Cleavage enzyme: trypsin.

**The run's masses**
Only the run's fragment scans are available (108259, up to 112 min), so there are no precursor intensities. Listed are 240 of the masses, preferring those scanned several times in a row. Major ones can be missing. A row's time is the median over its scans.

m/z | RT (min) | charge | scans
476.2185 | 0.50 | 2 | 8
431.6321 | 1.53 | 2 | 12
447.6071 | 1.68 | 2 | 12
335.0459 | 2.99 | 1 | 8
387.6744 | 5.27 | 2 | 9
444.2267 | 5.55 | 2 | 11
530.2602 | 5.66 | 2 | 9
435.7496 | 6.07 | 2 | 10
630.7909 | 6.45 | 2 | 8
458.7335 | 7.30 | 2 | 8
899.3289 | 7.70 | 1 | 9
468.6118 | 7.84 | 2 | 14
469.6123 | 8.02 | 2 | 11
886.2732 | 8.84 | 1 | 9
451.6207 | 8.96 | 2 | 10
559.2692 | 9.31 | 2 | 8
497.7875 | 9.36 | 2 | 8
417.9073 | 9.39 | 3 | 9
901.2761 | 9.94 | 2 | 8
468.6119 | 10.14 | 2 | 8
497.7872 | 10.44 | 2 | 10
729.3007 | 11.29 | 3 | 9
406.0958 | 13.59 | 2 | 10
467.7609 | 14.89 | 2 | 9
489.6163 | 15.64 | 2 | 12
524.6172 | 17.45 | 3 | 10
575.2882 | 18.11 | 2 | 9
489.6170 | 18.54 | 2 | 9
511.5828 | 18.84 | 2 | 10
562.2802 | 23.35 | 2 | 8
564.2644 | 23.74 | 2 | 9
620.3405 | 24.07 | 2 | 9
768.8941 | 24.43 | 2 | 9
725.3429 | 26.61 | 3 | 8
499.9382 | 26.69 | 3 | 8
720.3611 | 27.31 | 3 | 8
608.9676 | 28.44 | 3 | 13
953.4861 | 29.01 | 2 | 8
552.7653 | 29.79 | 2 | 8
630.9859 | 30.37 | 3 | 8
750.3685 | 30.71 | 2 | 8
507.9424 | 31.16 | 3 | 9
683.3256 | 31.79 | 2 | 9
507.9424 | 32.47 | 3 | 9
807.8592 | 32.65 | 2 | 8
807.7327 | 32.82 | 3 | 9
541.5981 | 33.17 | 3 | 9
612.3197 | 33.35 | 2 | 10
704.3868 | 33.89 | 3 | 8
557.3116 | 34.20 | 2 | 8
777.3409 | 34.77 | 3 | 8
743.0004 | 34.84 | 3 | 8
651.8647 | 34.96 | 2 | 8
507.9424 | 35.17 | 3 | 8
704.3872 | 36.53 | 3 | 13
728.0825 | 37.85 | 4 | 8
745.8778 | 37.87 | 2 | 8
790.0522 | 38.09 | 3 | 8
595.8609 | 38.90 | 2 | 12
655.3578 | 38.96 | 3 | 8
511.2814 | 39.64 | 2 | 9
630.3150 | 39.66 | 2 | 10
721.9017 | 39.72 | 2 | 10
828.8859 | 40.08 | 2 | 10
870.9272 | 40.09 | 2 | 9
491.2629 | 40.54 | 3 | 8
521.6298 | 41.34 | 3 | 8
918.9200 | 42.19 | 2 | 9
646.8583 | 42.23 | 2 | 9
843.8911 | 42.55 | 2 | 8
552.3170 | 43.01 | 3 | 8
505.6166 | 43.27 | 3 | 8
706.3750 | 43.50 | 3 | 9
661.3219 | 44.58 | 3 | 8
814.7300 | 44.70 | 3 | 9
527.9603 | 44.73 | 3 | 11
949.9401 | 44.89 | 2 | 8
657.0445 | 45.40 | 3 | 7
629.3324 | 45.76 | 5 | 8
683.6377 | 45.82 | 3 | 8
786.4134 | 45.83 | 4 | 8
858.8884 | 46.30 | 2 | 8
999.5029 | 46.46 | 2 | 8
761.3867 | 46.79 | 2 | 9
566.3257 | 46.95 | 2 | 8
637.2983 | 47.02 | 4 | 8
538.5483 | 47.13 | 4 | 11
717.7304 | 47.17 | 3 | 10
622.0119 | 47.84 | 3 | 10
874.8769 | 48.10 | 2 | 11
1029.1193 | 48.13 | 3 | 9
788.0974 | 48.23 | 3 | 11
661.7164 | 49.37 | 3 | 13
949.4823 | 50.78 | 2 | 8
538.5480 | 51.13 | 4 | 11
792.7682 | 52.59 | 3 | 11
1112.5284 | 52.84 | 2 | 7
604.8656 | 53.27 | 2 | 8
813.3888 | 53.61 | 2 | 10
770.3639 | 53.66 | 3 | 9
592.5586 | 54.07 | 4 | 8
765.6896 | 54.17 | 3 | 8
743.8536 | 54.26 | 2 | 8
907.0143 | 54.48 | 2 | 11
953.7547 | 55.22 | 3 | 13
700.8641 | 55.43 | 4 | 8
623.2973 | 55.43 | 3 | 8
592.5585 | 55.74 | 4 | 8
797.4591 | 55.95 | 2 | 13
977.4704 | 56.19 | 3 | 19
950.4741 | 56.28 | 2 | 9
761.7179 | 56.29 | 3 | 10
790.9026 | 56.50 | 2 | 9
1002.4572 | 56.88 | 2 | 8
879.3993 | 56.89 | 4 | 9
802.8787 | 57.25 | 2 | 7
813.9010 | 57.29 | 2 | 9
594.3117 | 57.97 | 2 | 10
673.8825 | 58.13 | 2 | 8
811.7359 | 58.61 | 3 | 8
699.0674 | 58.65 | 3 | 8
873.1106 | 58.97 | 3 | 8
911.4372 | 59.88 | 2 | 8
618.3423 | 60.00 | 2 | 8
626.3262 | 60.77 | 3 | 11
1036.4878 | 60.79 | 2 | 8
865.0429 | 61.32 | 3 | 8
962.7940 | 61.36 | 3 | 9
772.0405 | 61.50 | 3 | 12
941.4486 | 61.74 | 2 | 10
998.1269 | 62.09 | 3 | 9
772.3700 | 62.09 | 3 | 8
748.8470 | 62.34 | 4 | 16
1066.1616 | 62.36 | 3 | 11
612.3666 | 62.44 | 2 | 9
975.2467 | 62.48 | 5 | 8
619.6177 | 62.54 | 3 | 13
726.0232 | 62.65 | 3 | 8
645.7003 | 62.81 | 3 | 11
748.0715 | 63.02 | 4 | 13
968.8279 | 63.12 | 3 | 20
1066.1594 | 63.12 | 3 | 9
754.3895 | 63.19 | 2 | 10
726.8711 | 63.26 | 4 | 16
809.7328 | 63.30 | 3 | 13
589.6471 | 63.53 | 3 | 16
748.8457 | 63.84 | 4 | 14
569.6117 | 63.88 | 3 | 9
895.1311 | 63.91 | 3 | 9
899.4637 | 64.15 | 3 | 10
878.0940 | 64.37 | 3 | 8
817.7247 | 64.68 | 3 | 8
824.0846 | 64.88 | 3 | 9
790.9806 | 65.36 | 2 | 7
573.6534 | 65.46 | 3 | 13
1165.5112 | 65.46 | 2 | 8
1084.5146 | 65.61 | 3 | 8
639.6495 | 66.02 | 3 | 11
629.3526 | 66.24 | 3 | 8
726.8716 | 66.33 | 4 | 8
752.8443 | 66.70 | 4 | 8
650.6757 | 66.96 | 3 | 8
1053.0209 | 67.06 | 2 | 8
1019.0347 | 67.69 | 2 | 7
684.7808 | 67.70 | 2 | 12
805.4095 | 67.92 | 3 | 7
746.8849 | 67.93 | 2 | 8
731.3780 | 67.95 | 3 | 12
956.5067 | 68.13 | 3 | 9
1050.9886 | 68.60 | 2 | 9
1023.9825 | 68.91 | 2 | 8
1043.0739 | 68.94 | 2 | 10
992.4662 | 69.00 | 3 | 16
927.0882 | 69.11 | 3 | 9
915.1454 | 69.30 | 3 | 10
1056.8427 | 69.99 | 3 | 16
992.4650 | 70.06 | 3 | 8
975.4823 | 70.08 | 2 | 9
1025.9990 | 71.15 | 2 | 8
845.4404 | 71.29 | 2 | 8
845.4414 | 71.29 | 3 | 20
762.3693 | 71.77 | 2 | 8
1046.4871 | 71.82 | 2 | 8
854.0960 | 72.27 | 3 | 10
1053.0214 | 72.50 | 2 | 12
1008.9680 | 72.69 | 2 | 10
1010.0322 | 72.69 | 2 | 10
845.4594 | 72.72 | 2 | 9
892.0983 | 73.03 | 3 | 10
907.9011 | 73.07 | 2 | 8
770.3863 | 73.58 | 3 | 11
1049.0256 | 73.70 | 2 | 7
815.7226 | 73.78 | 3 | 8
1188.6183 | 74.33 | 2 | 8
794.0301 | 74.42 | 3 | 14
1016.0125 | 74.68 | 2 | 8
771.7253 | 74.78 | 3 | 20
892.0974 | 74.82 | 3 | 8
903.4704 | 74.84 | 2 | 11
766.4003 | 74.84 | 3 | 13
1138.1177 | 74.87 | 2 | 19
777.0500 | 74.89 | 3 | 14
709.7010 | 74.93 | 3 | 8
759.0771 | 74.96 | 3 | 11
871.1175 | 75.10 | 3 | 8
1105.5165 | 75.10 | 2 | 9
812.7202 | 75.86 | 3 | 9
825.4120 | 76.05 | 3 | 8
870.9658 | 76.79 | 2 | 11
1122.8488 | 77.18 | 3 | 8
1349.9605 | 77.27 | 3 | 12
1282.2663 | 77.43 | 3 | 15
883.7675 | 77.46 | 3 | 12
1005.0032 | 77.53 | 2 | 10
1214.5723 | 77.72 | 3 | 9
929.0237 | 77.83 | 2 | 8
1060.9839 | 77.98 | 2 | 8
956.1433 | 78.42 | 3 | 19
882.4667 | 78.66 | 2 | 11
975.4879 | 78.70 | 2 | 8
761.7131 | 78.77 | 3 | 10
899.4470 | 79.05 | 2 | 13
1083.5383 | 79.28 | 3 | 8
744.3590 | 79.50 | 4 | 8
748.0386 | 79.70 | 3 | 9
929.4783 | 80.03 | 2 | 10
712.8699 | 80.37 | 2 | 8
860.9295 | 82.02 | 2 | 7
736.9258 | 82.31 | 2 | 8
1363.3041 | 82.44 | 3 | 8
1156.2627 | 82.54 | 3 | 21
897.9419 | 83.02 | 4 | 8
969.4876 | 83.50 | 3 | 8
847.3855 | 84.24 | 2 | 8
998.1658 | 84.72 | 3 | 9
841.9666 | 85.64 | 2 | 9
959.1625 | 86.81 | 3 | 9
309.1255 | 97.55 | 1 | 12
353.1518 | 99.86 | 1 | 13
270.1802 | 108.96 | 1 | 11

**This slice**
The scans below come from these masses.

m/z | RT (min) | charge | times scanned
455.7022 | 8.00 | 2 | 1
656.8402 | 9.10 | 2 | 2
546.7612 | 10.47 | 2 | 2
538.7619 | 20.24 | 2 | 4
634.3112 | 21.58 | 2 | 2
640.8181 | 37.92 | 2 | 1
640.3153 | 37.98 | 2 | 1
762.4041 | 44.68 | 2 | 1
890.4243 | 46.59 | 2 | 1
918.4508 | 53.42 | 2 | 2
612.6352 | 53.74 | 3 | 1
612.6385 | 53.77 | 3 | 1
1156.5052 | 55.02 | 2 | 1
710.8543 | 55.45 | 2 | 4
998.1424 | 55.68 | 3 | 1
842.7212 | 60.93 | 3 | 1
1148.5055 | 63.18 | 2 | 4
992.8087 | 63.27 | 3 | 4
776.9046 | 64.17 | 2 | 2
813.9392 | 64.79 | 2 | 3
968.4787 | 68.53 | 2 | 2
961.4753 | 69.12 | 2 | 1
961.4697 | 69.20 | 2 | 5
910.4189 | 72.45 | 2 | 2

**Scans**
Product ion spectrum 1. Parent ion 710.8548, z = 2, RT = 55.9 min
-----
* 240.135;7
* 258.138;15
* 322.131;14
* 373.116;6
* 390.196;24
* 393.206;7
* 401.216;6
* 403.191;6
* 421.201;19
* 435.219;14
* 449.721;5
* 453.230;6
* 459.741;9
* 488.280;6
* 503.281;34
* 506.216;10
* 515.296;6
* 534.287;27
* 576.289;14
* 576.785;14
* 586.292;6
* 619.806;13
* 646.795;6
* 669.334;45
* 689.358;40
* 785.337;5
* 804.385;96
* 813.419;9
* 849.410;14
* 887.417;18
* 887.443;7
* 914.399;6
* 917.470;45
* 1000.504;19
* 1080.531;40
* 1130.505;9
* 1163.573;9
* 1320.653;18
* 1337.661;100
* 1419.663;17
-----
Ranked matches: no confident match

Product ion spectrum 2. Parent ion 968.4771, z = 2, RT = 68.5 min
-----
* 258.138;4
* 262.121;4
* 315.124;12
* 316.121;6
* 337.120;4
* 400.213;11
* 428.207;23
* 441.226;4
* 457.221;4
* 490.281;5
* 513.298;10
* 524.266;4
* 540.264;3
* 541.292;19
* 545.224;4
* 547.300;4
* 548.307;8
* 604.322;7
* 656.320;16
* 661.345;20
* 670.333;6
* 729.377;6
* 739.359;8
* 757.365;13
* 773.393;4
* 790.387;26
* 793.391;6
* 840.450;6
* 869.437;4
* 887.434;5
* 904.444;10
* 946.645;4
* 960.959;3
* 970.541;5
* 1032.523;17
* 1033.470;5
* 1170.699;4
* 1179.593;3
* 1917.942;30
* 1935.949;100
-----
Ranked matches: unassigned

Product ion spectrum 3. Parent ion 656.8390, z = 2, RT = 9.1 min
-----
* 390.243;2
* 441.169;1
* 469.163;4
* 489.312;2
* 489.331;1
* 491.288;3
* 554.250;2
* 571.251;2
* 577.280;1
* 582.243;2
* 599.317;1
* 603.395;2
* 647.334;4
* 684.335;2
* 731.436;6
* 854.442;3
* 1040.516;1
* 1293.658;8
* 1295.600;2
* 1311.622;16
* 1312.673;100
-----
Ranked matches: {"DSEHIELVSKR": "90%"}
Peak assignments:
-----
* 390.243;2 y3
* 441.169;1 a4
* 469.163;4 b4
* 489.312;2 y4
* 489.331;1 ?
* 491.288;3 y8 2+
* 554.250;2 a5
* 571.251;2 ?
* 577.280;1 ?
* 582.243;2 b5
* 599.317;1 ?
* 603.395;2 ?
* 647.334;4 ?
* 684.335;2 ?
* 731.436;6 y6
* 854.442;3 ?
* 1040.516;1 ?
* 1293.658;8 ?
* 1295.600;2 ?
* 1311.622;16 ?
* 1312.673;100 prec
-----

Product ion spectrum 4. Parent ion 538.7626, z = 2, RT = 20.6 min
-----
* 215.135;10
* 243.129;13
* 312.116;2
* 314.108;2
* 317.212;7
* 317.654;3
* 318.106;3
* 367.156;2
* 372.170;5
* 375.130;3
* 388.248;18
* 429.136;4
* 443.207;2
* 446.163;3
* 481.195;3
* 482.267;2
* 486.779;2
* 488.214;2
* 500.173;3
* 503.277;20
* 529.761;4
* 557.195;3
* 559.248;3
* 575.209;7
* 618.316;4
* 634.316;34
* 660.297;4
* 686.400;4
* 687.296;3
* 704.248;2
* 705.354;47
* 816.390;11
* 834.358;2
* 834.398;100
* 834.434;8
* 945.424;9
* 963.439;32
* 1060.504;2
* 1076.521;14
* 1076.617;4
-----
Ranked matches: {"LEEAMDAGIK": "99%"}
Peak assignments:
-----
* 215.135;10 a2
* 243.129;13 b2
* 312.116;2 ?
* 314.108;2 ?
* 317.212;7 y3
* 317.654;3 ?
* 318.106;3 int(AMD)
* 367.156;2 ?
* 372.170;5 b3
* 375.130;3 int(MDAG)
* 388.248;18 y4
* 429.136;4 ?
* 443.207;2 b4
* 446.163;3 ?
* 481.195;3 ?
* 482.267;2 ?
* 486.779;2 ?
* 488.214;2 ?
* 500.173;3 ?
* 503.277;20 y5
* 529.761;4 prec-H2O 2+
* 557.195;3 ?
* 559.248;3 ?
* 575.209;7 ?
* 618.316;4 ?
* 634.316;34 y6
* 660.297;4 ?
* 686.400;4 ?
* 687.296;3 ?
* 704.248;2 ?
* 705.354;47 y7
* 816.390;11 y8-H2O
* 834.358;2 ?
* 834.398;100 y8
* 834.434;8 ?
* 945.424;9 y9-H2O
* 963.439;32 y9
* 1060.504;2 ?
* 1076.521;14 prec
* 1076.617;4 ?
-----

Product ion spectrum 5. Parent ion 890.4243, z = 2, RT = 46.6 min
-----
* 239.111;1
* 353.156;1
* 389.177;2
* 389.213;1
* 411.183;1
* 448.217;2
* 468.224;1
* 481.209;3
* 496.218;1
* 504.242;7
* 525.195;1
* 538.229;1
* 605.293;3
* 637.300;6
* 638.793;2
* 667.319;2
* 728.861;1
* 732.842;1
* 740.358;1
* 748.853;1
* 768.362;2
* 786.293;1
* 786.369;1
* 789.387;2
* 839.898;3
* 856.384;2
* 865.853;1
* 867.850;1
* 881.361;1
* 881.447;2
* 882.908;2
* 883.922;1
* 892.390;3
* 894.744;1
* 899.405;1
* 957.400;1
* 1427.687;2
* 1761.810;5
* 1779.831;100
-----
Ranked matches: {"THNQGVFDIYTPEMK": "99%"}
Peak assignments:
-----
* 239.111;1 b2
* 353.156;1 b3
* 389.177;2 y3-H2O
* 389.213;1 ?
* 411.183;1 ?
* 448.217;2 ?
* 468.224;1 ?
* 481.209;3 b4
* 496.218;1 ?
* 504.242;7 y4
* 525.195;1 ?
* 538.229;1 b5
* 605.293;3 y5
* 637.300;6 b6
* 638.793;2 b11 2+
* 667.319;2 ?
* 728.861;1 ?
* 732.842;1 ?
* 740.358;1 ?
* 748.853;1 ?
* 768.362;2 y6
* 786.293;1 ?
* 786.369;1 ?
* 789.387;2 ?
* 839.898;3 y14 2+
* 856.384;2 ?
* 865.853;1 ?
* 867.850;1 ?
* 881.361;1 ?
* 881.447;2 y7
* 882.908;2 ?
* 883.922;1 ?
* 892.390;3 ?
* 894.744;1 ?
* 899.405;1 b8
* 957.400;1 ?
* 1427.687;2 y12
* 1761.810;5 ?
* 1779.831;100 prec
-----

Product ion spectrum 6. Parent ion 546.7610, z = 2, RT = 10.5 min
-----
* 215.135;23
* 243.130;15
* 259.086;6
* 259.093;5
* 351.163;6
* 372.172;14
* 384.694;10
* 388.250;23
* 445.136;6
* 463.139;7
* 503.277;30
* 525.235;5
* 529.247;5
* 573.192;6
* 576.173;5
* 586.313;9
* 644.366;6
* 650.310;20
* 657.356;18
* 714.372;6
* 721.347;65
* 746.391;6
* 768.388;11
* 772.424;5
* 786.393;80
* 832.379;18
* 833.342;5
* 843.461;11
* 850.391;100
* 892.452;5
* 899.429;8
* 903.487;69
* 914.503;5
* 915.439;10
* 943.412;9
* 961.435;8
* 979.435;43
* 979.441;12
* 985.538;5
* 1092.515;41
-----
Compared with scan 4, this peptide measures about 16.00 Da heavier. The peaks in common include scan 4's b2, b3, y4 and y5. Shifted by that mass: scan 4's y6 to 650.310, y7 to 721.347, y8 to 850.391, y9 to 979.441.
Ranked matches: {"LEEAM(+15.99)DAGIK": "99%"}
Peak assignments:
-----
* 215.135;23 a2
* 243.130;15 b2
* 259.086;6 ?
* 259.093;5 ?
* 351.163;6 ?
* 372.172;14 b3
* 384.694;10 ?
* 388.250;23 y4
* 445.136;6 ?
* 463.139;7 ?
* 503.277;30 y5
* 525.235;5 ?
* 529.247;5 ?
* 573.192;6 ?
* 576.173;5 ?
* 586.313;9 y6-CH4SO
* 644.366;6 ?
* 650.310;20 y6
* 657.356;18 ?
* 714.372;6 ?
* 721.347;65 y7
* 746.391;6 ?
* 768.388;11 ?
* 772.424;5 ?
* 786.393;80 y8-CH4SO
* 832.379;18 y8-H2O
* 833.342;5 ?
* 843.461;11 ?
* 850.391;100 y8
* 892.452;5 ?
* 899.429;8 ?
* 903.487;69 ?
* 914.503;5 ?
* 915.439;10 ?
* 943.412;9 ?
* 961.435;8 ?
* 979.435;43 ?
* 979.441;12 y9
* 985.538;5 ?
* 1092.515;41 prec
-----

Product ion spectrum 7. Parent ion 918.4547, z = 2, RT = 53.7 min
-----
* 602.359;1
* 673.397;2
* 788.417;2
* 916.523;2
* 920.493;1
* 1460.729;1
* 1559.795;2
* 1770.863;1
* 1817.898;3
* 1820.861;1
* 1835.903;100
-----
Ranked matches: {"FEVDNDSLKDAVQSIR": "90%"}
Peak assignments:
-----
* 602.359;1 y5
* 673.397;2 y6
* 788.417;2 y7
* 916.523;2 y8
* 920.493;1 ?
* 1460.729;1 y13
* 1559.795;2 y14
* 1770.863;1 ?
* 1817.898;3 ?
* 1820.861;1 ?
* 1835.903;100 prec
-----

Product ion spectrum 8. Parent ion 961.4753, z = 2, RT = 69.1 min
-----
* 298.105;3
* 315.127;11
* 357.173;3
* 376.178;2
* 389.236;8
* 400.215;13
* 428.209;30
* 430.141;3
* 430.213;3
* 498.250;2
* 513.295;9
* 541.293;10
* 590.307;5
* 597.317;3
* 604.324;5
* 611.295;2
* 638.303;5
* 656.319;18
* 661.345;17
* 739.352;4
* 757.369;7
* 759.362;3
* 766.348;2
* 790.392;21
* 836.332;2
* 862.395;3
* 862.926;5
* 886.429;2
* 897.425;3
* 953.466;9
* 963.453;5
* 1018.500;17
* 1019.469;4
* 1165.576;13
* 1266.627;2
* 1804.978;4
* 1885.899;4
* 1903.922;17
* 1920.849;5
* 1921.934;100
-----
Ranked matches: {"AQDIIDTFDIEGGGTIEK": "50%", "AQDILDTFDIEGGGTIEK": "50%"}
The I/L forms fit the peaks equally well.
Peak assignments (top candidate):
-----
* 298.105;3 b3-NH3
* 315.127;11 b3
* 357.173;3 int(QDI)
* 376.178;2 ?
* 389.236;8 y3
* 400.215;13 a4
* 428.209;30 b4
* 430.141;3 ?
* 430.213;3 ?
* 498.250;2 ?
* 513.295;9 a5
* 541.293;10 b5
* 590.307;5 ?
* 597.317;3 ?
* 604.324;5 y6
* 611.295;2 ?
* 638.303;5 b6-H2O
* 656.319;18 b6
* 661.345;17 y7
* 739.352;4 b7-H2O
* 757.369;7 b7
* 759.362;3 ?
* 766.348;2 ?
* 790.392;21 y8
* 836.332;2 ?
* 862.395;3 ?
* 862.926;5 ?
* 886.429;2 b8-H2O
* 897.425;3 ?
* 953.466;9 ?
* 963.453;5 ?
* 1018.500;17 y10
* 1019.469;4 b9
* 1165.576;13 y11
* 1266.627;2 ?
* 1804.978;4 ?
* 1885.899;4 ?
* 1903.922;17 ?
* 1920.849;5 ?
* 1921.934;100 prec
-----

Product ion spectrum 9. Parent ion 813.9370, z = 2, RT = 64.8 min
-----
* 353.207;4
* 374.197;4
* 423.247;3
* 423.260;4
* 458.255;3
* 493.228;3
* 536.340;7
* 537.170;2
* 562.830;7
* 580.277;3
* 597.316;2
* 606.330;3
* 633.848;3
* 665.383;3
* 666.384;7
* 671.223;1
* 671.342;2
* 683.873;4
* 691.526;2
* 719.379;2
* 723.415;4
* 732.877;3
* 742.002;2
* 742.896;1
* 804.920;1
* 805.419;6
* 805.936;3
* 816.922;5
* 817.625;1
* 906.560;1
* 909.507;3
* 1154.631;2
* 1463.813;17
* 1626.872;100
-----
Ranked matches: {"YPLMSELKEIYLK": "99%"}
Peak assignments:
-----
* 353.207;4 ?
* 374.197;4 ?
* 423.247;3 ?
* 423.260;4 y3
* 458.255;3 int(SELK)
* 493.228;3 ?
* 536.340;7 y4
* 537.170;2 ?
* 562.830;7 ?
* 580.277;3 ?
* 597.316;2 ?
* 606.330;3 ?
* 633.848;3 ?
* 665.383;3 y5
* 666.384;7 ?
* 671.223;1 ?
* 671.342;2 int(PLMSEL)
* 683.873;4 y11 2+
* 691.526;2 ?
* 719.379;2 ?
* 723.415;4 ?
* 732.877;3 ?
* 742.002;2 ?
* 742.896;1 ?
* 804.920;1 ?
* 805.419;6 prec-NH3 2+
* 805.936;3 ?
* 816.922;5 ?
* 817.625;1 ?
* 906.560;1 y7
* 909.507;3 ?
* 1154.631;2 ?
* 1463.813;17 y12
* 1626.872;100 prec
-----

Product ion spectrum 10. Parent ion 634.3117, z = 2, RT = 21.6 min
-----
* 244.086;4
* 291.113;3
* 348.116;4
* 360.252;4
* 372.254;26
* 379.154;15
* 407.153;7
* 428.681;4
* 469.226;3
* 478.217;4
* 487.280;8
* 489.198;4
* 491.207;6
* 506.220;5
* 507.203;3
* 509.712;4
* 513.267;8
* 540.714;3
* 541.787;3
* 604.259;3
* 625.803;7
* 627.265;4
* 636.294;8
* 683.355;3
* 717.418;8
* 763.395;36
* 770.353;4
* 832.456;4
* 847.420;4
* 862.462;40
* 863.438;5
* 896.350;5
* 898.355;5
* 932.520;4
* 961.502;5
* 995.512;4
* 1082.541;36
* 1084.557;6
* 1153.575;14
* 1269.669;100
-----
Ranked matches: {"NASYDGSTIIAR": "70%", "anything else": "30%"}
Peak assignments:
-----
* 244.086;4 ?
* 291.113;3 ?
* 348.116;4 ?
* 360.252;4 ?
* 372.254;26 ?
* 379.154;15 ?
* 407.153;7 ?
* 428.681;4 ?
* 469.226;3 ?
* 478.217;4 ?
* 487.280;8 ?
* 489.198;4 ?
* 491.207;6 ?
* 506.220;5 ?
* 507.203;3 ?
* 509.712;4 ?
* 513.267;8 ?
* 540.714;3 ?
* 541.787;3 y10 2+
* 604.259;3 ?
* 625.803;7 prec-NH3 2+
* 627.265;4 ?
* 636.294;8 ?
* 683.355;3 ?
* 717.418;8 y7
* 763.395;36 ?
* 770.353;4 ?
* 832.456;4 y8
* 847.420;4 ?
* 862.462;40 ?
* 863.438;5 ?
* 896.350;5 ?
* 898.355;5 ?
* 932.520;4 ?
* 961.502;5 ?
* 995.512;4 y9
* 1082.541;36 y10
* 1084.557;6 ?
* 1153.575;14 y11
* 1269.669;100 ?
-----

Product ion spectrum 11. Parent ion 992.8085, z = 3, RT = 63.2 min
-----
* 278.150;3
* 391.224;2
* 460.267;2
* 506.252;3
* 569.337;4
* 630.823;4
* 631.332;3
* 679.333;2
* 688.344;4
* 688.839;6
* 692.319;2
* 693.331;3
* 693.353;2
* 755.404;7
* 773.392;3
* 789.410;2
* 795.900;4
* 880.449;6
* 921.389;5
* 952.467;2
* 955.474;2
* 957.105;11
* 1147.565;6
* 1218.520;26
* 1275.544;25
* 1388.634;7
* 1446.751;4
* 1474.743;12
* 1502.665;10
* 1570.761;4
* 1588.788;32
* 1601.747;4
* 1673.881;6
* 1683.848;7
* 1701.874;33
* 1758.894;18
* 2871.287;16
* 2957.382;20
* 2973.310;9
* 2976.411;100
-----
Ranked matches: {"AKQQLDAGATYLDVNIGPAENDGEDLMK": "90%"}
Peak assignments:
-----
* 278.150;3 y2
* 391.224;2 ?
* 460.267;2 ?
* 506.252;3 y4
* 569.337;4 b5
* 630.823;4 b12 2+
* 631.332;3 ?
* 679.333;2 b13-H2O 2+
* 688.344;4 b13 2+
* 688.839;6 ?
* 692.319;2 y6
* 693.331;3 ?
* 693.353;2 ?
* 755.404;7 b7
* 773.392;3 ?
* 789.410;2 ?
* 795.900;4 ?
* 880.449;6 ?
* 921.389;5 y8
* 952.467;2 ?
* 955.474;2 b19-NH3 2+
* 957.105;11 ?
* 1147.565;6 b11
* 1218.520;26 y11
* 1275.544;25 y12
* 1388.634;7 y13
* 1446.751;4 a14
* 1474.743;12 b14
* 1502.665;10 y14
* 1570.761;4 b15-H2O
* 1588.788;32 b15
* 1601.747;4 y15
* 1673.881;6 a16
* 1683.848;7 b16-H2O
* 1701.874;33 b16
* 1758.894;18 b17
* 2871.287;16 ?
* 2957.382;20 ?
* 2973.310;9 ?
* 2976.411;100 prec
-----

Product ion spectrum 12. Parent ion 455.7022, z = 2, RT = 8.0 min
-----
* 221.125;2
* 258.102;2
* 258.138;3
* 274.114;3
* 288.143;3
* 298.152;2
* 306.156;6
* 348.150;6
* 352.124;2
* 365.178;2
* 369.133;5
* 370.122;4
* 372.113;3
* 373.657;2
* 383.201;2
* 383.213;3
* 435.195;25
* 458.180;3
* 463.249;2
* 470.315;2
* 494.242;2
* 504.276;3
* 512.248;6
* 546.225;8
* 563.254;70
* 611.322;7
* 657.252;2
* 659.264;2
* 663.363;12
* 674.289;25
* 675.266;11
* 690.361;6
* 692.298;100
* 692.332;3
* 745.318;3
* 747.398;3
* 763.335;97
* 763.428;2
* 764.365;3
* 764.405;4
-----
Ranked matches: {"FAEQEMR": "99%"}
Peak assignments:
-----
* 221.125;2 ?
* 258.102;2 ?
* 258.138;3 ?
* 274.114;3 ?
* 288.143;3 y2-H2O
* 298.152;2 ?
* 306.156;6 y2
* 348.150;6 b3
* 352.124;2 ?
* 365.178;2 ?
* 369.133;5 ?
* 370.122;4 ?
* 372.113;3 ?
* 373.657;2 y6-NH3 2+
* 383.201;2 ?
* 383.213;3 ?
* 435.195;25 y3
* 458.180;3 int(AEQE)
* 463.249;2 ?
* 470.315;2 ?
* 494.242;2 ?
* 504.276;3 ?
* 512.248;6 ?
* 546.225;8 y4-NH3
* 563.254;70 y4
* 611.322;7 ?
* 657.252;2 ?
* 659.264;2 ?
* 663.363;12 ?
* 674.289;25 y5-H2O
* 675.266;11 y5-NH3
* 690.361;6 ?
* 692.298;100 y5
* 692.332;3 ?
* 745.318;3 y6-H2O
* 747.398;3 ?
* 763.335;97 y6
* 763.428;2 ?
* 764.365;3 ?
* 764.405;4 ?
-----

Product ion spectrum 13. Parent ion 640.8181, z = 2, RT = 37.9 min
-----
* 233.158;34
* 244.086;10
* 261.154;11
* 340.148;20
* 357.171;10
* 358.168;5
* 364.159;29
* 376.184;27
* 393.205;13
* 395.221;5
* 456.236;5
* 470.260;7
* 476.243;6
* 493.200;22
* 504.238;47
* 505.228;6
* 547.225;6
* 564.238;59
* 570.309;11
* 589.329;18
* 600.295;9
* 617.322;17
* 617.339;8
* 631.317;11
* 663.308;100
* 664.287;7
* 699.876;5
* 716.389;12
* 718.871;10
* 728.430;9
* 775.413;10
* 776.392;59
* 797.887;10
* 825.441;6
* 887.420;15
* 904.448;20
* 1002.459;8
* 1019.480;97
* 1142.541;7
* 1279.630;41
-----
Ranked matches: {"FIDQIVAEC(+57.02)GK at M+1": "99%"}
Peak assignments:
-----
* 233.158;34 a2
* 244.086;10 ?
* 261.154;11 b2
* 340.148;20 ?
* 357.171;10 int(IDQ)
* 358.168;5 b3-H2O
* 364.159;29 y3
* 376.184;27 b3
* 393.205;13 ?
* 395.221;5 ?
* 456.236;5 ?
* 470.260;7 int(IDQI)
* 476.243;6 a4
* 493.200;22 y4
* 504.238;47 b4
* 505.228;6 ?
* 547.225;6 ?
* 564.238;59 y5
* 570.309;11 ?
* 589.329;18 a5
* 600.295;9 b5-NH3
* 617.322;17 b5
* 617.339;8 ?
* 631.317;11 prec-H2O 2+
* 663.308;100 y6
* 664.287;7 ?
* 699.876;5 ?
* 716.389;12 b6
* 718.871;10 ?
* 728.430;9 ?
* 775.413;10 ?
* 776.392;59 y7
* 797.887;10 ?
* 825.441;6 ?
* 887.420;15 y8-NH3
* 904.448;20 y8
* 1002.459;8 y9-NH3
* 1019.480;97 y9
* 1142.541;7 ?
* 1279.630;41 prec
-----

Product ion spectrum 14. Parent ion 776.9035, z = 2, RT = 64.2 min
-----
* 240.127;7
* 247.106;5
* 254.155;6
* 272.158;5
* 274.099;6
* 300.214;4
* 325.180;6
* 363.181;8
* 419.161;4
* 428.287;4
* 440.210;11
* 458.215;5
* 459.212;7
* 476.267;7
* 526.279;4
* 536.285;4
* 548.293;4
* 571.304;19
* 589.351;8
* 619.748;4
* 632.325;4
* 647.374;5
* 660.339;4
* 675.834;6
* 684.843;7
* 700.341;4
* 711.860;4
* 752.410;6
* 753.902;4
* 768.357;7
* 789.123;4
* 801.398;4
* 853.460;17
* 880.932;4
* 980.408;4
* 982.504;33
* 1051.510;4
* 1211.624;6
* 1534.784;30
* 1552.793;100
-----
Ranked matches: {"LASADIETYLLEKS": "99%"}
Peak assignments:
-----
* 240.127;7 ?
* 247.106;5 ?
* 254.155;6 ?
* 272.158;5 b3
* 274.099;6 int(SAD)
* 300.214;4 ?
* 325.180;6 b4-H2O
* 363.181;8 y3
* 419.161;4 ?
* 428.287;4 ?
* 440.210;11 b5-H2O
* 458.215;5 b5
* 459.212;7 ?
* 476.267;7 y4
* 526.279;4 ?
* 536.285;4 ?
* 548.293;4 y9 2+
* 571.304;19 b6
* 589.351;8 y5
* 619.748;4 ?
* 632.325;4 y11-H2O 2+
* 647.374;5 ?
* 660.339;4 ?
* 675.834;6 y12-H2O 2+
* 684.843;7 y12 2+
* 700.341;4 b7
* 711.860;4 ?
* 752.410;6 y6
* 753.902;4 ?
* 768.357;7 ?
* 789.123;4 ?
* 801.398;4 b8
* 853.460;17 y7
* 880.932;4 ?
* 980.408;4 ?
* 982.504;33 y8
* 1051.510;4 ?
* 1211.624;6 ?
* 1534.784;30 ?
* 1552.793;100 prec
-----

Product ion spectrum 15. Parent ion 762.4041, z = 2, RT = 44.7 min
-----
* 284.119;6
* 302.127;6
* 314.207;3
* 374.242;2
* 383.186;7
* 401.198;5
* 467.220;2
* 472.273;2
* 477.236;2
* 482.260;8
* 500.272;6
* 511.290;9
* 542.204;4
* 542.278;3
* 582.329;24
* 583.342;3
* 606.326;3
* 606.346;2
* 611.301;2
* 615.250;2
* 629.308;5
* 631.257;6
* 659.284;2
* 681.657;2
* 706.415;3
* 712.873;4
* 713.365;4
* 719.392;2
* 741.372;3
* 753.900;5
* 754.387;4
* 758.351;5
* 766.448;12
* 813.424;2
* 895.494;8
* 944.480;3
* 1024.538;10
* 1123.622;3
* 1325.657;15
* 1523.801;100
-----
Ranked matches: {"VVDSVEEAIAHINK": "99%"}
Peak assignments:
-----
* 284.119;6 ?
* 302.127;6 ?
* 314.207;3 ?
* 374.242;2 y3
* 383.186;7 b4-H2O
* 401.198;5 b4
* 467.220;2 ?
* 472.273;2 a5
* 477.236;2 ?
* 482.260;8 b5-H2O
* 500.272;6 b5
* 511.290;9 y4
* 542.204;4 ?
* 542.278;3 ?
* 582.329;24 y5
* 583.342;3 ?
* 606.326;3 ?
* 606.346;2 ?
* 611.301;2 b6-H2O
* 615.250;2 ?
* 629.308;5 b6
* 631.257;6 ?
* 659.284;2 ?
* 681.657;2 ?
* 706.415;3 ?
* 712.873;4 y13 2+
* 713.365;4 ?
* 719.392;2 ?
* 741.372;3 ?
* 753.900;5 prec-NH3 2+
* 754.387;4 ?
* 758.351;5 b7
* 766.448;12 y7
* 813.424;2 ?
* 895.494;8 y8
* 944.480;3 ?
* 1024.538;10 y9
* 1123.622;3 y10
* 1325.657;15 y12
* 1523.801;100 prec
-----

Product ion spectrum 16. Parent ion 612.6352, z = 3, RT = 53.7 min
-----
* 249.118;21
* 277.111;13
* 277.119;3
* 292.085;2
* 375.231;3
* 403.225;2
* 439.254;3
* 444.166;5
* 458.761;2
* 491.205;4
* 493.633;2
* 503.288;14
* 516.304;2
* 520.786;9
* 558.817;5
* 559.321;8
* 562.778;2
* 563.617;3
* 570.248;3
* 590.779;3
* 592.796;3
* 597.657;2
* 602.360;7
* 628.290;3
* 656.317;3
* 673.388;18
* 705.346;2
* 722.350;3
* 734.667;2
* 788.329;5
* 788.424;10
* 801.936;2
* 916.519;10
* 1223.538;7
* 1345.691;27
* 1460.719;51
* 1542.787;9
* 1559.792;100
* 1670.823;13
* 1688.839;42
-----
The same neutral mass as scan 7, in a different charge state and at about the same time. Recurring here: that scan's y5, y6, y7, y8, y13 and y14.
Ranked matches: {"FEVDNDSLKDAVQSIR": "99%"}
Peak assignments:
-----
* 249.118;21 a2
* 277.111;13 ?
* 277.119;3 b2
* 292.085;2 ?
* 375.231;3 y3
* 403.225;2 ?
* 439.254;3 ?
* 444.166;5 int(VDND)
* 458.761;2 y8 2+
* 491.205;4 b4
* 493.633;2 ?
* 503.288;14 y4
* 516.304;2 ?
* 520.786;9 ?
* 558.817;5 y10 2+
* 559.321;8 ?
* 562.778;2 ?
* 563.617;3 y15 3+
* 570.248;3 ?
* 590.779;3 ?
* 592.796;3 ?
* 597.657;2 ?
* 602.360;7 y5
* 628.290;3 ?
* 656.317;3 ?
* 673.388;18 y6
* 705.346;2 ?
* 722.350;3 b13-H2O 2+
* 734.667;2 ?
* 788.329;5 ?
* 788.424;10 y7
* 801.936;2 ?
* 916.519;10 y8
* 1223.538;7 ?
* 1345.691;27 y12
* 1460.719;51 y13
* 1542.787;9 y14-NH3
* 1559.792;100 y14
* 1670.823;13 y15-H2O
* 1688.839;42 y15
-----

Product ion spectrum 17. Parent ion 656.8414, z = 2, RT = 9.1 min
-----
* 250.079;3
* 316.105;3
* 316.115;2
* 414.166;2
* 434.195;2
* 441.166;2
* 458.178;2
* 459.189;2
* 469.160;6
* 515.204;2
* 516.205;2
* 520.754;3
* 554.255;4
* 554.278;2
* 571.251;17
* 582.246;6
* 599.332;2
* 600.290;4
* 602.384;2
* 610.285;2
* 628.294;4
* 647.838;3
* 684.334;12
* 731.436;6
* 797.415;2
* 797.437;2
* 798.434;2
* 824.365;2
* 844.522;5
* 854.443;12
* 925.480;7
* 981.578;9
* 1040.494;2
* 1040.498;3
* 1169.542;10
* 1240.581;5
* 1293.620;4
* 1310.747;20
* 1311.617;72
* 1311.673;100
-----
Same precursor as scan 3 and at about the same time. Recurring here: that scan's b4, b5 and y6.
Ranked matches: {"DSEHIELVSKR": "90%"}
Peak assignments:
-----
* 250.079;3 ?
* 316.105;3 ?
* 316.115;2 ?
* 414.166;2 ?
* 434.195;2 ?
* 441.166;2 ?
* 458.178;2 ?
* 459.189;2 ?
* 469.160;6 b4
* 515.204;2 ?
* 516.205;2 ?
* 520.754;3 ?
* 554.255;4 a5
* 554.278;2 ?
* 571.251;17 ?
* 582.246;6 b5
* 599.332;2 y10 2+
* 600.290;4 ?
* 602.384;2 y5
* 610.285;2 ?
* 628.294;4 ?
* 647.838;3 prec-H2O 2+
* 684.334;12 ?
* 731.436;6 y6
* 797.415;2 ?
* 797.437;2 ?
* 798.434;2 ?
* 824.365;2 b7
* 844.522;5 y7
* 854.443;12 ?
* 925.480;7 ?
* 981.578;9 y8
* 1040.494;2 ?
* 1040.498;3 ?
* 1169.542;10 ?
* 1240.581;5 ?
* 1293.620;4 ?
* 1310.747;20 ?
* 1311.617;72 ?
* 1311.673;100 ?
-----

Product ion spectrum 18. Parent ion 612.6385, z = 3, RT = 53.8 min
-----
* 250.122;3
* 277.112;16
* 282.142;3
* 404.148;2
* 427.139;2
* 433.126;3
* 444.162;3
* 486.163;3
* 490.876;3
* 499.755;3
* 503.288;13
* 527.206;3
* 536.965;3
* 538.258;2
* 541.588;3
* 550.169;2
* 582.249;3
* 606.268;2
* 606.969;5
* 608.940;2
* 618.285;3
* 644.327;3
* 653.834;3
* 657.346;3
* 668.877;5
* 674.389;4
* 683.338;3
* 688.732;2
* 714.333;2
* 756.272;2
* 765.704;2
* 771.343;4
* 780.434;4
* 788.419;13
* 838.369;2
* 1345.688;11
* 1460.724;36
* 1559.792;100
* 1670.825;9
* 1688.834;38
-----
Same neutral mass as scan 7, at another charge and at about the same time. Recurring here: that scan's y7, y13 and y14.
Ranked matches: {"FEVDNDSLKDAVQSIR": "90%"}
Peak assignments:
-----
* 250.122;3 ?
* 277.112;16 ?
* 282.142;3 ?
* 404.148;2 ?
* 427.139;2 ?
* 433.126;3 ?
* 444.162;3 ?
* 486.163;3 ?
* 490.876;3 ?
* 499.755;3 ?
* 503.288;13 y4
* 527.206;3 ?
* 536.965;3 ?
* 538.258;2 ?
* 541.588;3 ?
* 550.169;2 ?
* 582.249;3 ?
* 606.268;2 ?
* 606.969;5 prec-NH3 3+
* 608.940;2 ?
* 618.285;3 ?
* 644.327;3 ?
* 653.834;3 ?
* 657.346;3 ?
* 668.877;5 ?
* 674.389;4 ?
* 683.338;3 ?
* 688.732;2 ?
* 714.333;2 ?
* 756.272;2 ?
* 765.704;2 ?
* 771.343;4 ?
* 780.434;4 ?
* 788.419;13 y7
* 838.369;2 ?
* 1345.688;11 y12
* 1460.724;36 y13
* 1559.792;100 y14
* 1670.825;9 y15-H2O
* 1688.834;38 y15
-----

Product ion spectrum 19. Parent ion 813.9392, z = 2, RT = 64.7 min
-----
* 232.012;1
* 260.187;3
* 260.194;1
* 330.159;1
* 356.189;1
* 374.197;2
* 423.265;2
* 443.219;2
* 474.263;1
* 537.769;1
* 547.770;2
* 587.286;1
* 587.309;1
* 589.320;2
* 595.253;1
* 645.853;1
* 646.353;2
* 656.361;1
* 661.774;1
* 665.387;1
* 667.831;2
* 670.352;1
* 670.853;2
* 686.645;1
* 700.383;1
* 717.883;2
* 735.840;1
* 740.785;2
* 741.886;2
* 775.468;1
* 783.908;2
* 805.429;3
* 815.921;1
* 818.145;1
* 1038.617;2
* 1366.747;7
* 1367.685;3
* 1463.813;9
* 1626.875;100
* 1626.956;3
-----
Same precursor as scan 9 and at about the same time. Shared peaks include scan 9's y3, y5 and y12.
Ranked matches: {"YPLMSELKEIYLK": "90%"}
Peak assignments:
-----
* 232.012;1 ?
* 260.187;3 ?
* 260.194;1 y2
* 330.159;1 ?
* 356.189;1 ?
* 374.197;2 ?
* 423.265;2 y3
* 443.219;2 ?
* 474.263;1 ?
* 537.769;1 b9-NH3 2+
* 547.770;2 ?
* 587.286;1 ?
* 587.309;1 ?
* 589.320;2 ?
* 595.253;1 ?
* 645.853;1 ?
* 646.353;2 ?
* 656.361;1 ?
* 661.774;1 ?
* 665.387;1 y5
* 667.831;2 ?
* 670.352;1 ?
* 670.853;2 ?
* 686.645;1 ?
* 700.383;1 ?
* 717.883;2 ?
* 735.840;1 ?
* 740.785;2 ?
* 741.886;2 ?
* 775.468;1 y6-H2O
* 783.908;2 ?
* 805.429;3 prec-NH3 2+
* 815.921;1 ?
* 818.145;1 ?
* 1038.617;2 ?
* 1366.747;7 y11
* 1367.685;3 b11
* 1463.813;9 y12
* 1626.875;100 prec
* 1626.956;3 ?
-----

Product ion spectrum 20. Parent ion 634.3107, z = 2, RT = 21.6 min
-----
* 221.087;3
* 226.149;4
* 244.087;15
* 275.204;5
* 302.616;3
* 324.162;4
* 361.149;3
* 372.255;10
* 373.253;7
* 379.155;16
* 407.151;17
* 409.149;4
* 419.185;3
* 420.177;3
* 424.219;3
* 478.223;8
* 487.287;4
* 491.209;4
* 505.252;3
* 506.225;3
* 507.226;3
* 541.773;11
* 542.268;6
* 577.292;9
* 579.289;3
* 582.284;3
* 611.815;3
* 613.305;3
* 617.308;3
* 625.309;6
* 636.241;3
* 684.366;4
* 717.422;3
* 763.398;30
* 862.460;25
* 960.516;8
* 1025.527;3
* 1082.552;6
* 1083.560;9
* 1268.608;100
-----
Ranked matches: {"NASYDGSTIIAR": "45%", "anything else": "55%"}
Peak assignments:
-----
* 221.087;3 ?
* 226.149;4 ?
* 244.087;15 ?
* 275.204;5 ?
* 302.616;3 ?
* 324.162;4 ?
* 361.149;3 ?
* 372.255;10 ?
* 373.253;7 ?
* 379.155;16 ?
* 407.151;17 ?
* 409.149;4 ?
* 419.185;3 ?
* 420.177;3 ?
* 424.219;3 ?
* 478.223;8 ?
* 487.287;4 ?
* 491.209;4 ?
* 505.252;3 ?
* 506.225;3 ?
* 507.226;3 ?
* 541.773;11 y10 2+
* 542.268;6 ?
* 577.292;9 y11 2+
* 579.289;3 ?
* 582.284;3 ?
* 611.815;3 ?
* 613.305;3 ?
* 617.308;3 ?
* 625.309;6 prec-H2O 2+
* 636.241;3 ?
* 684.366;4 ?
* 717.422;3 y7
* 763.398;30 ?
* 862.460;25 ?
* 960.516;8 ?
* 1025.527;3 ?
* 1082.552;6 y10
* 1083.560;9 ?
* 1268.608;100 ?
-----

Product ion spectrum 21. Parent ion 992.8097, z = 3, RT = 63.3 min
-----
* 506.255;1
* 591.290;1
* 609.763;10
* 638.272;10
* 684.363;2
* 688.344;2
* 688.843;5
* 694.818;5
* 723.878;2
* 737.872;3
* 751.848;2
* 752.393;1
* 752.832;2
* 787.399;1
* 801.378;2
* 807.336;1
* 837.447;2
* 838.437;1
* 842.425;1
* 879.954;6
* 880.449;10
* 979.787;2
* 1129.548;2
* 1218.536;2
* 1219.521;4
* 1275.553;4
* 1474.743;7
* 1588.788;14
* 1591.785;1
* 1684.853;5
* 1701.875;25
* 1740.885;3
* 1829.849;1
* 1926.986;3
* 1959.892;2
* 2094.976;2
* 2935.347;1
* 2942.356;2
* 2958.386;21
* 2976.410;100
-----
Same precursor as scan 11 and at about the same time. Shared peaks include that scan's b13 2+, b14, b15, b16, y4, y11 and y12.
Ranked matches: {"AKQQLDAGATYLDVNIGPAENDGEDLMK": "90%"}
Peak assignments:
-----
* 506.255;1 y4
* 591.290;1 ?
* 609.763;10 y11 2+
* 638.272;10 y12 2+
* 684.363;2 b6
* 688.344;2 b13 2+
* 688.843;5 ?
* 694.818;5 y13 2+
* 723.878;2 ?
* 737.872;3 b14 2+
* 751.848;2 y14 2+
* 752.393;1 ?
* 752.832;2 ?
* 787.399;1 ?
* 801.378;2 y15 2+
* 807.336;1 y7
* 837.447;2 ?
* 838.437;1 ?
* 842.425;1 b16-H2O 2+
* 879.954;6 b17 2+
* 880.449;10 b17 2+ isotope
* 979.787;2 ?
* 1129.548;2 b11-H2O
* 1218.536;2 y11
* 1219.521;4 ?
* 1275.553;4 y12
* 1474.743;7 b14
* 1588.788;14 b15
* 1591.785;1 ?
* 1684.853;5 b16-NH3
* 1701.875;25 b16
* 1740.885;3 b17-H2O
* 1829.849;1 y17
* 1926.986;3 b19
* 1959.892;2 ?
* 2094.976;2 ?
* 2935.347;1 ?
* 2942.356;2 ?
* 2958.386;21 ?
* 2976.410;100 prec
-----

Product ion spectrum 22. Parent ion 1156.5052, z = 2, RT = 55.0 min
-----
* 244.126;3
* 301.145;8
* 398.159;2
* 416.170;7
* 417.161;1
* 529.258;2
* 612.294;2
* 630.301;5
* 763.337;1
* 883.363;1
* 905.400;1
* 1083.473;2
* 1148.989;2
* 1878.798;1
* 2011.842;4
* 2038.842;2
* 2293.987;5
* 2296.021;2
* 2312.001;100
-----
Ranked matches: {"SGIMC(+57.02)TIHAYTGDQM(+15.99)TLDGPQ": "90%"}
Peak assignments:
-----
* 244.126;3 y2
* 301.145;8 y3
* 398.159;2 y4-H2O
* 416.170;7 y4
* 417.161;1 ?
* 529.258;2 y5
* 612.294;2 y6-H2O
* 630.301;5 y6
* 763.337;1 b7
* 883.363;1 b16-H2O 2+
* 905.400;1 y8
* 1083.473;2 b20 2+
* 1148.989;2 ?
* 1878.798;1 b17-H2O
* 2011.842;4 b18
* 2038.842;2 ?
* 2293.987;5 ?
* 2296.021;2 ?
* 2312.001;100 ?
-----

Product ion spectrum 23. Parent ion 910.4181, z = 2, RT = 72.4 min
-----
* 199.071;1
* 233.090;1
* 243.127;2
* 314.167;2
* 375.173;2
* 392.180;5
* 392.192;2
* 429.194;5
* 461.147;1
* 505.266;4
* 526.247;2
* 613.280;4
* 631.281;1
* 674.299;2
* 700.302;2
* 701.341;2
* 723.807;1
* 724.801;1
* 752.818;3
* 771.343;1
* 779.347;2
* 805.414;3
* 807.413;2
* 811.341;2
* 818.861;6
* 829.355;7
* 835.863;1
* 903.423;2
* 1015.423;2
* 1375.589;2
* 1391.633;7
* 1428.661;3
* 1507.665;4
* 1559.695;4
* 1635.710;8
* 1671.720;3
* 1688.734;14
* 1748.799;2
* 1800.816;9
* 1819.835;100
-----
Ranked matches: unknown

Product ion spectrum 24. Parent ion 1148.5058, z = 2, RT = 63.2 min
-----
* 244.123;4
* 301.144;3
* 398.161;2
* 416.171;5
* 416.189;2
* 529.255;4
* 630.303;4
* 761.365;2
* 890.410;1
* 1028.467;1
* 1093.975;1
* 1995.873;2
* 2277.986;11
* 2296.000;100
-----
Relative to scan 22, this peptide measures about 16.00 Da lighter. Recurring here: scan 22's y2, y3, y4, y5 and y6. Moved by the same mass: scan 22's b18 to 1995.873.
Ranked matches: {"SGIMC(+57.02)TIHAYTGDQMTLDGPQ": "90%"}
Peak assignments:
-----
* 244.123;4 y2
* 301.144;3 y3
* 398.161;2 y4-H2O
* 416.171;5 y4
* 416.189;2 ?
* 529.255;4 y5
* 630.303;4 y6
* 761.365;2 y7
* 890.410;1 ?
* 1028.467;1 ?
* 1093.975;1 ?
* 1995.873;2 b18
* 2277.986;11 ?
* 2296.000;100 ?
-----

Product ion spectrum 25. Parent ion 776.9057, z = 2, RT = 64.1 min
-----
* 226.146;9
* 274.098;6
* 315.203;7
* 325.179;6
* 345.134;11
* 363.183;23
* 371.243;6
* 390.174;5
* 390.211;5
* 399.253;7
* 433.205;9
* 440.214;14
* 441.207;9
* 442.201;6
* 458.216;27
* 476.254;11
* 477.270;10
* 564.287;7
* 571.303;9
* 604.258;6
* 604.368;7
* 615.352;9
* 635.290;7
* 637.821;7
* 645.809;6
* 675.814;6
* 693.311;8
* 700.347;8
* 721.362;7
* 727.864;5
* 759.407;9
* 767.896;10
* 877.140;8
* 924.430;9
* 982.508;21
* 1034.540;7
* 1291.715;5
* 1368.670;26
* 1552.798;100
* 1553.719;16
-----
Same precursor as scan 14 and at about the same time. Recurring here: scan 14's b5, b6, b7, y3 and y8.
Ranked matches: {"LASADIETYLLEKS": "85%", "anything else": "15%"}
Peak assignments:
-----
* 226.146;9 ?
* 274.098;6 int(SAD)
* 315.203;7 ?
* 325.179;6 b4-H2O
* 345.134;11 int(ASAD)
* 363.183;23 y3
* 371.243;6 ?
* 390.174;5 ?
* 390.211;5 ?
* 399.253;7 ?
* 433.205;9 ?
* 440.214;14 b5-H2O
* 441.207;9 ?
* 442.201;6 ?
* 458.216;27 b5
* 476.254;11 ?
* 477.270;10 ?
* 564.287;7 ?
* 571.303;9 b6
* 604.258;6 ?
* 604.368;7 ?
* 615.352;9 ?
* 635.290;7 ?
* 637.821;7 ?
* 645.809;6 ?
* 675.814;6 ?
* 693.311;8 ?
* 700.347;8 b7
* 721.362;7 ?
* 727.864;5 ?
* 759.407;9 ?
* 767.896;10 prec-H2O 2+
* 877.140;8 ?
* 924.430;9 ?
* 982.508;21 y8
* 1034.540;7 ?
* 1291.715;5 ?
* 1368.670;26 y12
* 1552.798;100 prec
* 1553.719;16 ?
-----

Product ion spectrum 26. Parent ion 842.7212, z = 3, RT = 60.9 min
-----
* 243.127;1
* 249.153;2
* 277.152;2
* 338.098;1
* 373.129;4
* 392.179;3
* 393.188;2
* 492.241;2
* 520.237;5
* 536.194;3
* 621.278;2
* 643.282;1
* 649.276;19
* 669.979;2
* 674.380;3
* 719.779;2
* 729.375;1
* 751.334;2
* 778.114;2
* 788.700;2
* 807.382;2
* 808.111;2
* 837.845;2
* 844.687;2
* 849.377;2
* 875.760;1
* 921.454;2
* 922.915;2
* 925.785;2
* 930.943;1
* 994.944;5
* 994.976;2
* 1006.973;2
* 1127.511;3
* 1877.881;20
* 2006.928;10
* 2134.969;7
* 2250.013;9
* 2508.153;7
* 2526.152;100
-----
Ranked matches: {"YLDGAEPYSEPC(+57.02)YGHLADSIIR": "60%", "anything else": "40%"}
Peak assignments:
-----
* 243.127;1 ?
* 249.153;2 ?
* 277.152;2 b2
* 338.098;1 ?
* 373.129;4 ?
* 392.179;3 b3
* 393.188;2 ?
* 492.241;2 a5
* 520.237;5 b5
* 536.194;3 ?
* 621.278;2 ?
* 643.282;1 ?
* 649.276;19 b6
* 669.979;2 ?
* 674.380;3 y6
* 719.779;2 ?
* 729.375;1 ?
* 751.334;2 ?
* 778.114;2 ?
* 788.700;2 ?
* 807.382;2 ?
* 808.111;2 ?
* 837.845;2 ?
* 844.687;2 ?
* 849.377;2 ?
* 875.760;1 ?
* 921.454;2 ?
* 922.915;2 ?
* 925.785;2 ?
* 930.943;1 ?
* 994.944;5 y17-H2O 2+
* 994.976;2 ?
* 1006.973;2 ?
* 1127.511;3 ?
* 1877.881;20 y16
* 2006.928;10 y17
* 2134.969;7 y19
* 2250.013;9 y20
* 2508.153;7 ?
* 2526.152;100 prec
-----

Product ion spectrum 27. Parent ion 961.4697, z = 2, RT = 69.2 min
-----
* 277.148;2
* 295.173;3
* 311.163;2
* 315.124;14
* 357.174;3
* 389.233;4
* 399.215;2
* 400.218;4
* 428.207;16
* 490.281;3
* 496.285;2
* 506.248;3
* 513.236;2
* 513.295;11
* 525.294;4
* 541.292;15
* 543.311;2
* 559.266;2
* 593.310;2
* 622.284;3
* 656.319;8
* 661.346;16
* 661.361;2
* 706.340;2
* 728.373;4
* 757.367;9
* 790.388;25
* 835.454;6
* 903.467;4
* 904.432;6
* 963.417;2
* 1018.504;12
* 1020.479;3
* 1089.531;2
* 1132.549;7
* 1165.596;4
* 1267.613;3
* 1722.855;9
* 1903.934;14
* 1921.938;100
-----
Ranked matches: {"AQDIIDTFDIEGGGTIEK": "50%", "AQDILDTFDIEGGGTIEK": "50%"}
The I/L forms fit the peaks equally well.
Peak assignments (top candidate):
-----
* 277.148;2 ?
* 295.173;3 ?
* 311.163;2 ?
* 315.124;14 b3
* 357.174;3 int(QDI)
* 389.233;4 y3
* 399.215;2 ?
* 400.218;4 a4
* 428.207;16 b4
* 490.281;3 y4
* 496.285;2 ?
* 506.248;3 ?
* 513.236;2 ?
* 513.295;11 a5
* 525.294;4 ?
* 541.292;15 b5
* 543.311;2 ?
* 559.266;2 ?
* 593.310;2 ?
* 622.284;3 ?
* 656.319;8 b6
* 661.346;16 y7
* 661.361;2 ?
* 706.340;2 ?
* 728.373;4 ?
* 757.367;9 b7
* 790.388;25 y8
* 835.454;6 ?
* 903.467;4 y9
* 904.432;6 b8
* 963.417;2 ?
* 1018.504;12 y10
* 1020.479;3 ?
* 1089.531;2 ?
* 1132.549;7 b10
* 1165.596;4 ?
* 1267.613;3 ?
* 1722.855;9 y16
* 1903.934;14 ?
* 1921.938;100 ?
-----

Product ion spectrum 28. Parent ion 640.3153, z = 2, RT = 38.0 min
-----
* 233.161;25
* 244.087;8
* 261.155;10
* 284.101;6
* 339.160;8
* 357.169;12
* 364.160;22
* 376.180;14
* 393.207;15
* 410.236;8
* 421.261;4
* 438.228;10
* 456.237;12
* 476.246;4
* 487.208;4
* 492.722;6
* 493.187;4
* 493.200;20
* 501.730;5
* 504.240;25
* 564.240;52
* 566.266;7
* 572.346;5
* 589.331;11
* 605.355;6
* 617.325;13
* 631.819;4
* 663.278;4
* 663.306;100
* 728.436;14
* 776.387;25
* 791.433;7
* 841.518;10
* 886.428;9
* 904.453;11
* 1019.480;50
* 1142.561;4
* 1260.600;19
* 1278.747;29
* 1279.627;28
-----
Ranked matches: {"FIDQIVAEC(+57.02)GK": "99%"}
Peak assignments:
-----
* 233.161;25 a2
* 244.087;8 ?
* 261.155;10 b2
* 284.101;6 ?
* 339.160;8 ?
* 357.169;12 ?
* 364.160;22 y3
* 376.180;14 b3
* 393.207;15 ?
* 410.236;8 ?
* 421.261;4 ?
* 438.228;10 ?
* 456.237;12 int(DQIV)
* 476.246;4 a4
* 487.208;4 b4-NH3
* 492.722;6 ?
* 493.187;4 ?
* 493.200;20 y4
* 501.730;5 y9-NH3 2+
* 504.240;25 b4
* 564.240;52 y5
* 566.266;7 ?
* 572.346;5 ?
* 589.331;11 a5
* 605.355;6 ?
* 617.325;13 b5
* 631.819;4 prec-NH3 2+
* 663.278;4 ?
* 663.306;100 y6
* 728.436;14 ?
* 776.387;25 y7
* 791.433;7 ?
* 841.518;10 ?
* 886.428;9 y8-H2O
* 904.453;11 y8
* 1019.480;50 y9
* 1142.561;4 ?
* 1260.600;19 ?
* 1278.747;29 ?
* 1279.627;28 prec
-----

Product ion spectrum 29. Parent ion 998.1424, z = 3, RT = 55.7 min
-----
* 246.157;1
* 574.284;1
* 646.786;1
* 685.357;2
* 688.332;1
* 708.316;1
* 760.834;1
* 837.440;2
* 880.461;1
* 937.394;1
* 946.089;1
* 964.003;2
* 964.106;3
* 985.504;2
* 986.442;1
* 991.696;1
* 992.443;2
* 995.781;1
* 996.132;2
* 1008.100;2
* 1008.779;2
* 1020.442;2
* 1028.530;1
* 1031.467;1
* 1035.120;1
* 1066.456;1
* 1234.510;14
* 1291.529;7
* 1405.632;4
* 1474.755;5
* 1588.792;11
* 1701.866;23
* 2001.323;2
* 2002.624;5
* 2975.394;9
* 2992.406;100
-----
Compared with scan 21, the neutral mass is about 16.00 Da heavier. The peaks in common include scan 21's b14, b15 and b16. Moved by the same mass: scan 21's y11 to 1234.510, y12 to 1291.529.
Ranked matches: {"AKQQLDAGATYLDVNIGPAENDGEDLM(+15.99)K": "90%"}
Peak assignments:
-----
* 246.157;1 ?
* 574.284;1 b11 2+
* 646.786;1 ?
* 685.357;2 ?
* 688.332;1 ?
* 708.316;1 y6
* 760.834;1 ?
* 837.440;2 ?
* 880.461;1 ?
* 937.394;1 y8
* 946.089;1 ?
* 964.003;2 b19 2+
* 964.106;3 ?
* 985.504;2 ?
* 986.442;1 ?
* 991.696;1 ?
* 992.443;2 ?
* 995.781;1 ?
* 996.132;2 ?
* 1008.100;2 ?
* 1008.779;2 ?
* 1020.442;2 ?
* 1028.530;1 b20 2+
* 1031.467;1 ?
* 1035.120;1 ?
* 1066.456;1 y9
* 1234.510;14 y11
* 1291.529;7 y12
* 1405.632;4 ?
* 1474.755;5 b14
* 1588.792;11 b15
* 1701.866;23 b16
* 2001.323;2 ?
* 2002.624;5 ?
* 2975.394;9 ?
* 2992.406;100 prec
-----

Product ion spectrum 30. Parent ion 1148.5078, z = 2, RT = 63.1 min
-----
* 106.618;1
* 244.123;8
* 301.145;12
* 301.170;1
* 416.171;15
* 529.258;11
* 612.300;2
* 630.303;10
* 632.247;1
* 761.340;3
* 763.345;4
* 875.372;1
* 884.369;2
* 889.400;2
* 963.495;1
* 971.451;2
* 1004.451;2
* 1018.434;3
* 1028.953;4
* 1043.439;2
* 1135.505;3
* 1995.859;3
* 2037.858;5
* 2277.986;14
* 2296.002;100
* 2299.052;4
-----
The same precursor as scan 24 and at about the same time. Recurring here: that scan's b18, y2, y3, y4, y5 and y6.
Ranked matches: {"SGIMC(+57.02)TIHAYTGDQMTLDGPQ": "90%"}
Peak assignments:
-----
* 106.618;1 ?
* 244.123;8 y2
* 301.145;12 y3
* 301.170;1 ?
* 416.171;15 y4
* 529.258;11 y5
* 612.300;2 y6-H2O
* 630.303;10 y6
* 632.247;1 b6-H2O
* 761.340;3 y7
* 763.345;4 b7
* 875.372;1 b16-H2O 2+
* 884.369;2 b16 2+
* 889.400;2 y8
* 963.495;1 ?
* 971.451;2 b9
* 1004.451;2 y9
* 1018.434;3 b19-NH3 2+
* 1028.953;4 ?
* 1043.439;2 y10-H2O
* 1135.505;3 ?
* 1995.859;3 b18
* 2037.858;5 ?
* 2277.986;14 ?
* 2296.002;100 ?
* 2299.052;4 ?
-----

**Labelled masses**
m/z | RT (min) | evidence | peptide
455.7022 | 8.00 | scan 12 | FAEQEMR
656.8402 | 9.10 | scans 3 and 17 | DSEHIELVSKR
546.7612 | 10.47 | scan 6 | LEEAM(+15.99)DAGIK
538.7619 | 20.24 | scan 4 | LEEAMDAGIK
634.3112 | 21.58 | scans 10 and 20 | NASYDGSTIIAR (uncertain)
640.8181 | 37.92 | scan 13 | FIDQIVAEC(+57.02)GK at M+1
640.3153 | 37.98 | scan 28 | FIDQIVAEC(+57.02)GK
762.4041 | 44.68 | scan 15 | VVDSVEEAIAHINK
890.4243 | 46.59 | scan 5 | THNQGVFDIYTPEMK
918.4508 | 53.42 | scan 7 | FEVDNDSLKDAVQSIR
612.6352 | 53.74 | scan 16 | FEVDNDSLKDAVQSIR
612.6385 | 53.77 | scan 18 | FEVDNDSLKDAVQSIR
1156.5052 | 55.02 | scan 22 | SGIMC(+57.02)TIHAYTGDQM(+15.99)TLDGPQ
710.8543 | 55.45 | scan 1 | unknown
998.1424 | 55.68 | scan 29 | AKQQLDAGATYLDVNIGPAENDGEDLM(+15.99)K
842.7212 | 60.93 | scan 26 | YLDGAEPYSEPC(+57.02)YGHLADSIIR (uncertain)
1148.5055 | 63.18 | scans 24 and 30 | SGIMC(+57.02)TIHAYTGDQMTLDGPQ
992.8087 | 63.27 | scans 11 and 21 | AKQQLDAGATYLDVNIGPAENDGEDLMK
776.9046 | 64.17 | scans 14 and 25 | LASADIETYLLEKS
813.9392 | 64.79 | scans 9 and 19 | YPLMSELKEIYLK
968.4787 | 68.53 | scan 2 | unknown
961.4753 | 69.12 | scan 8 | AQDIIDTFDIEGGGTIEK (I or L uncertain)
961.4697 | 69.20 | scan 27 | AQDIIDTFDIEGGGTIEK (I or L uncertain)
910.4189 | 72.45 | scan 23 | unknown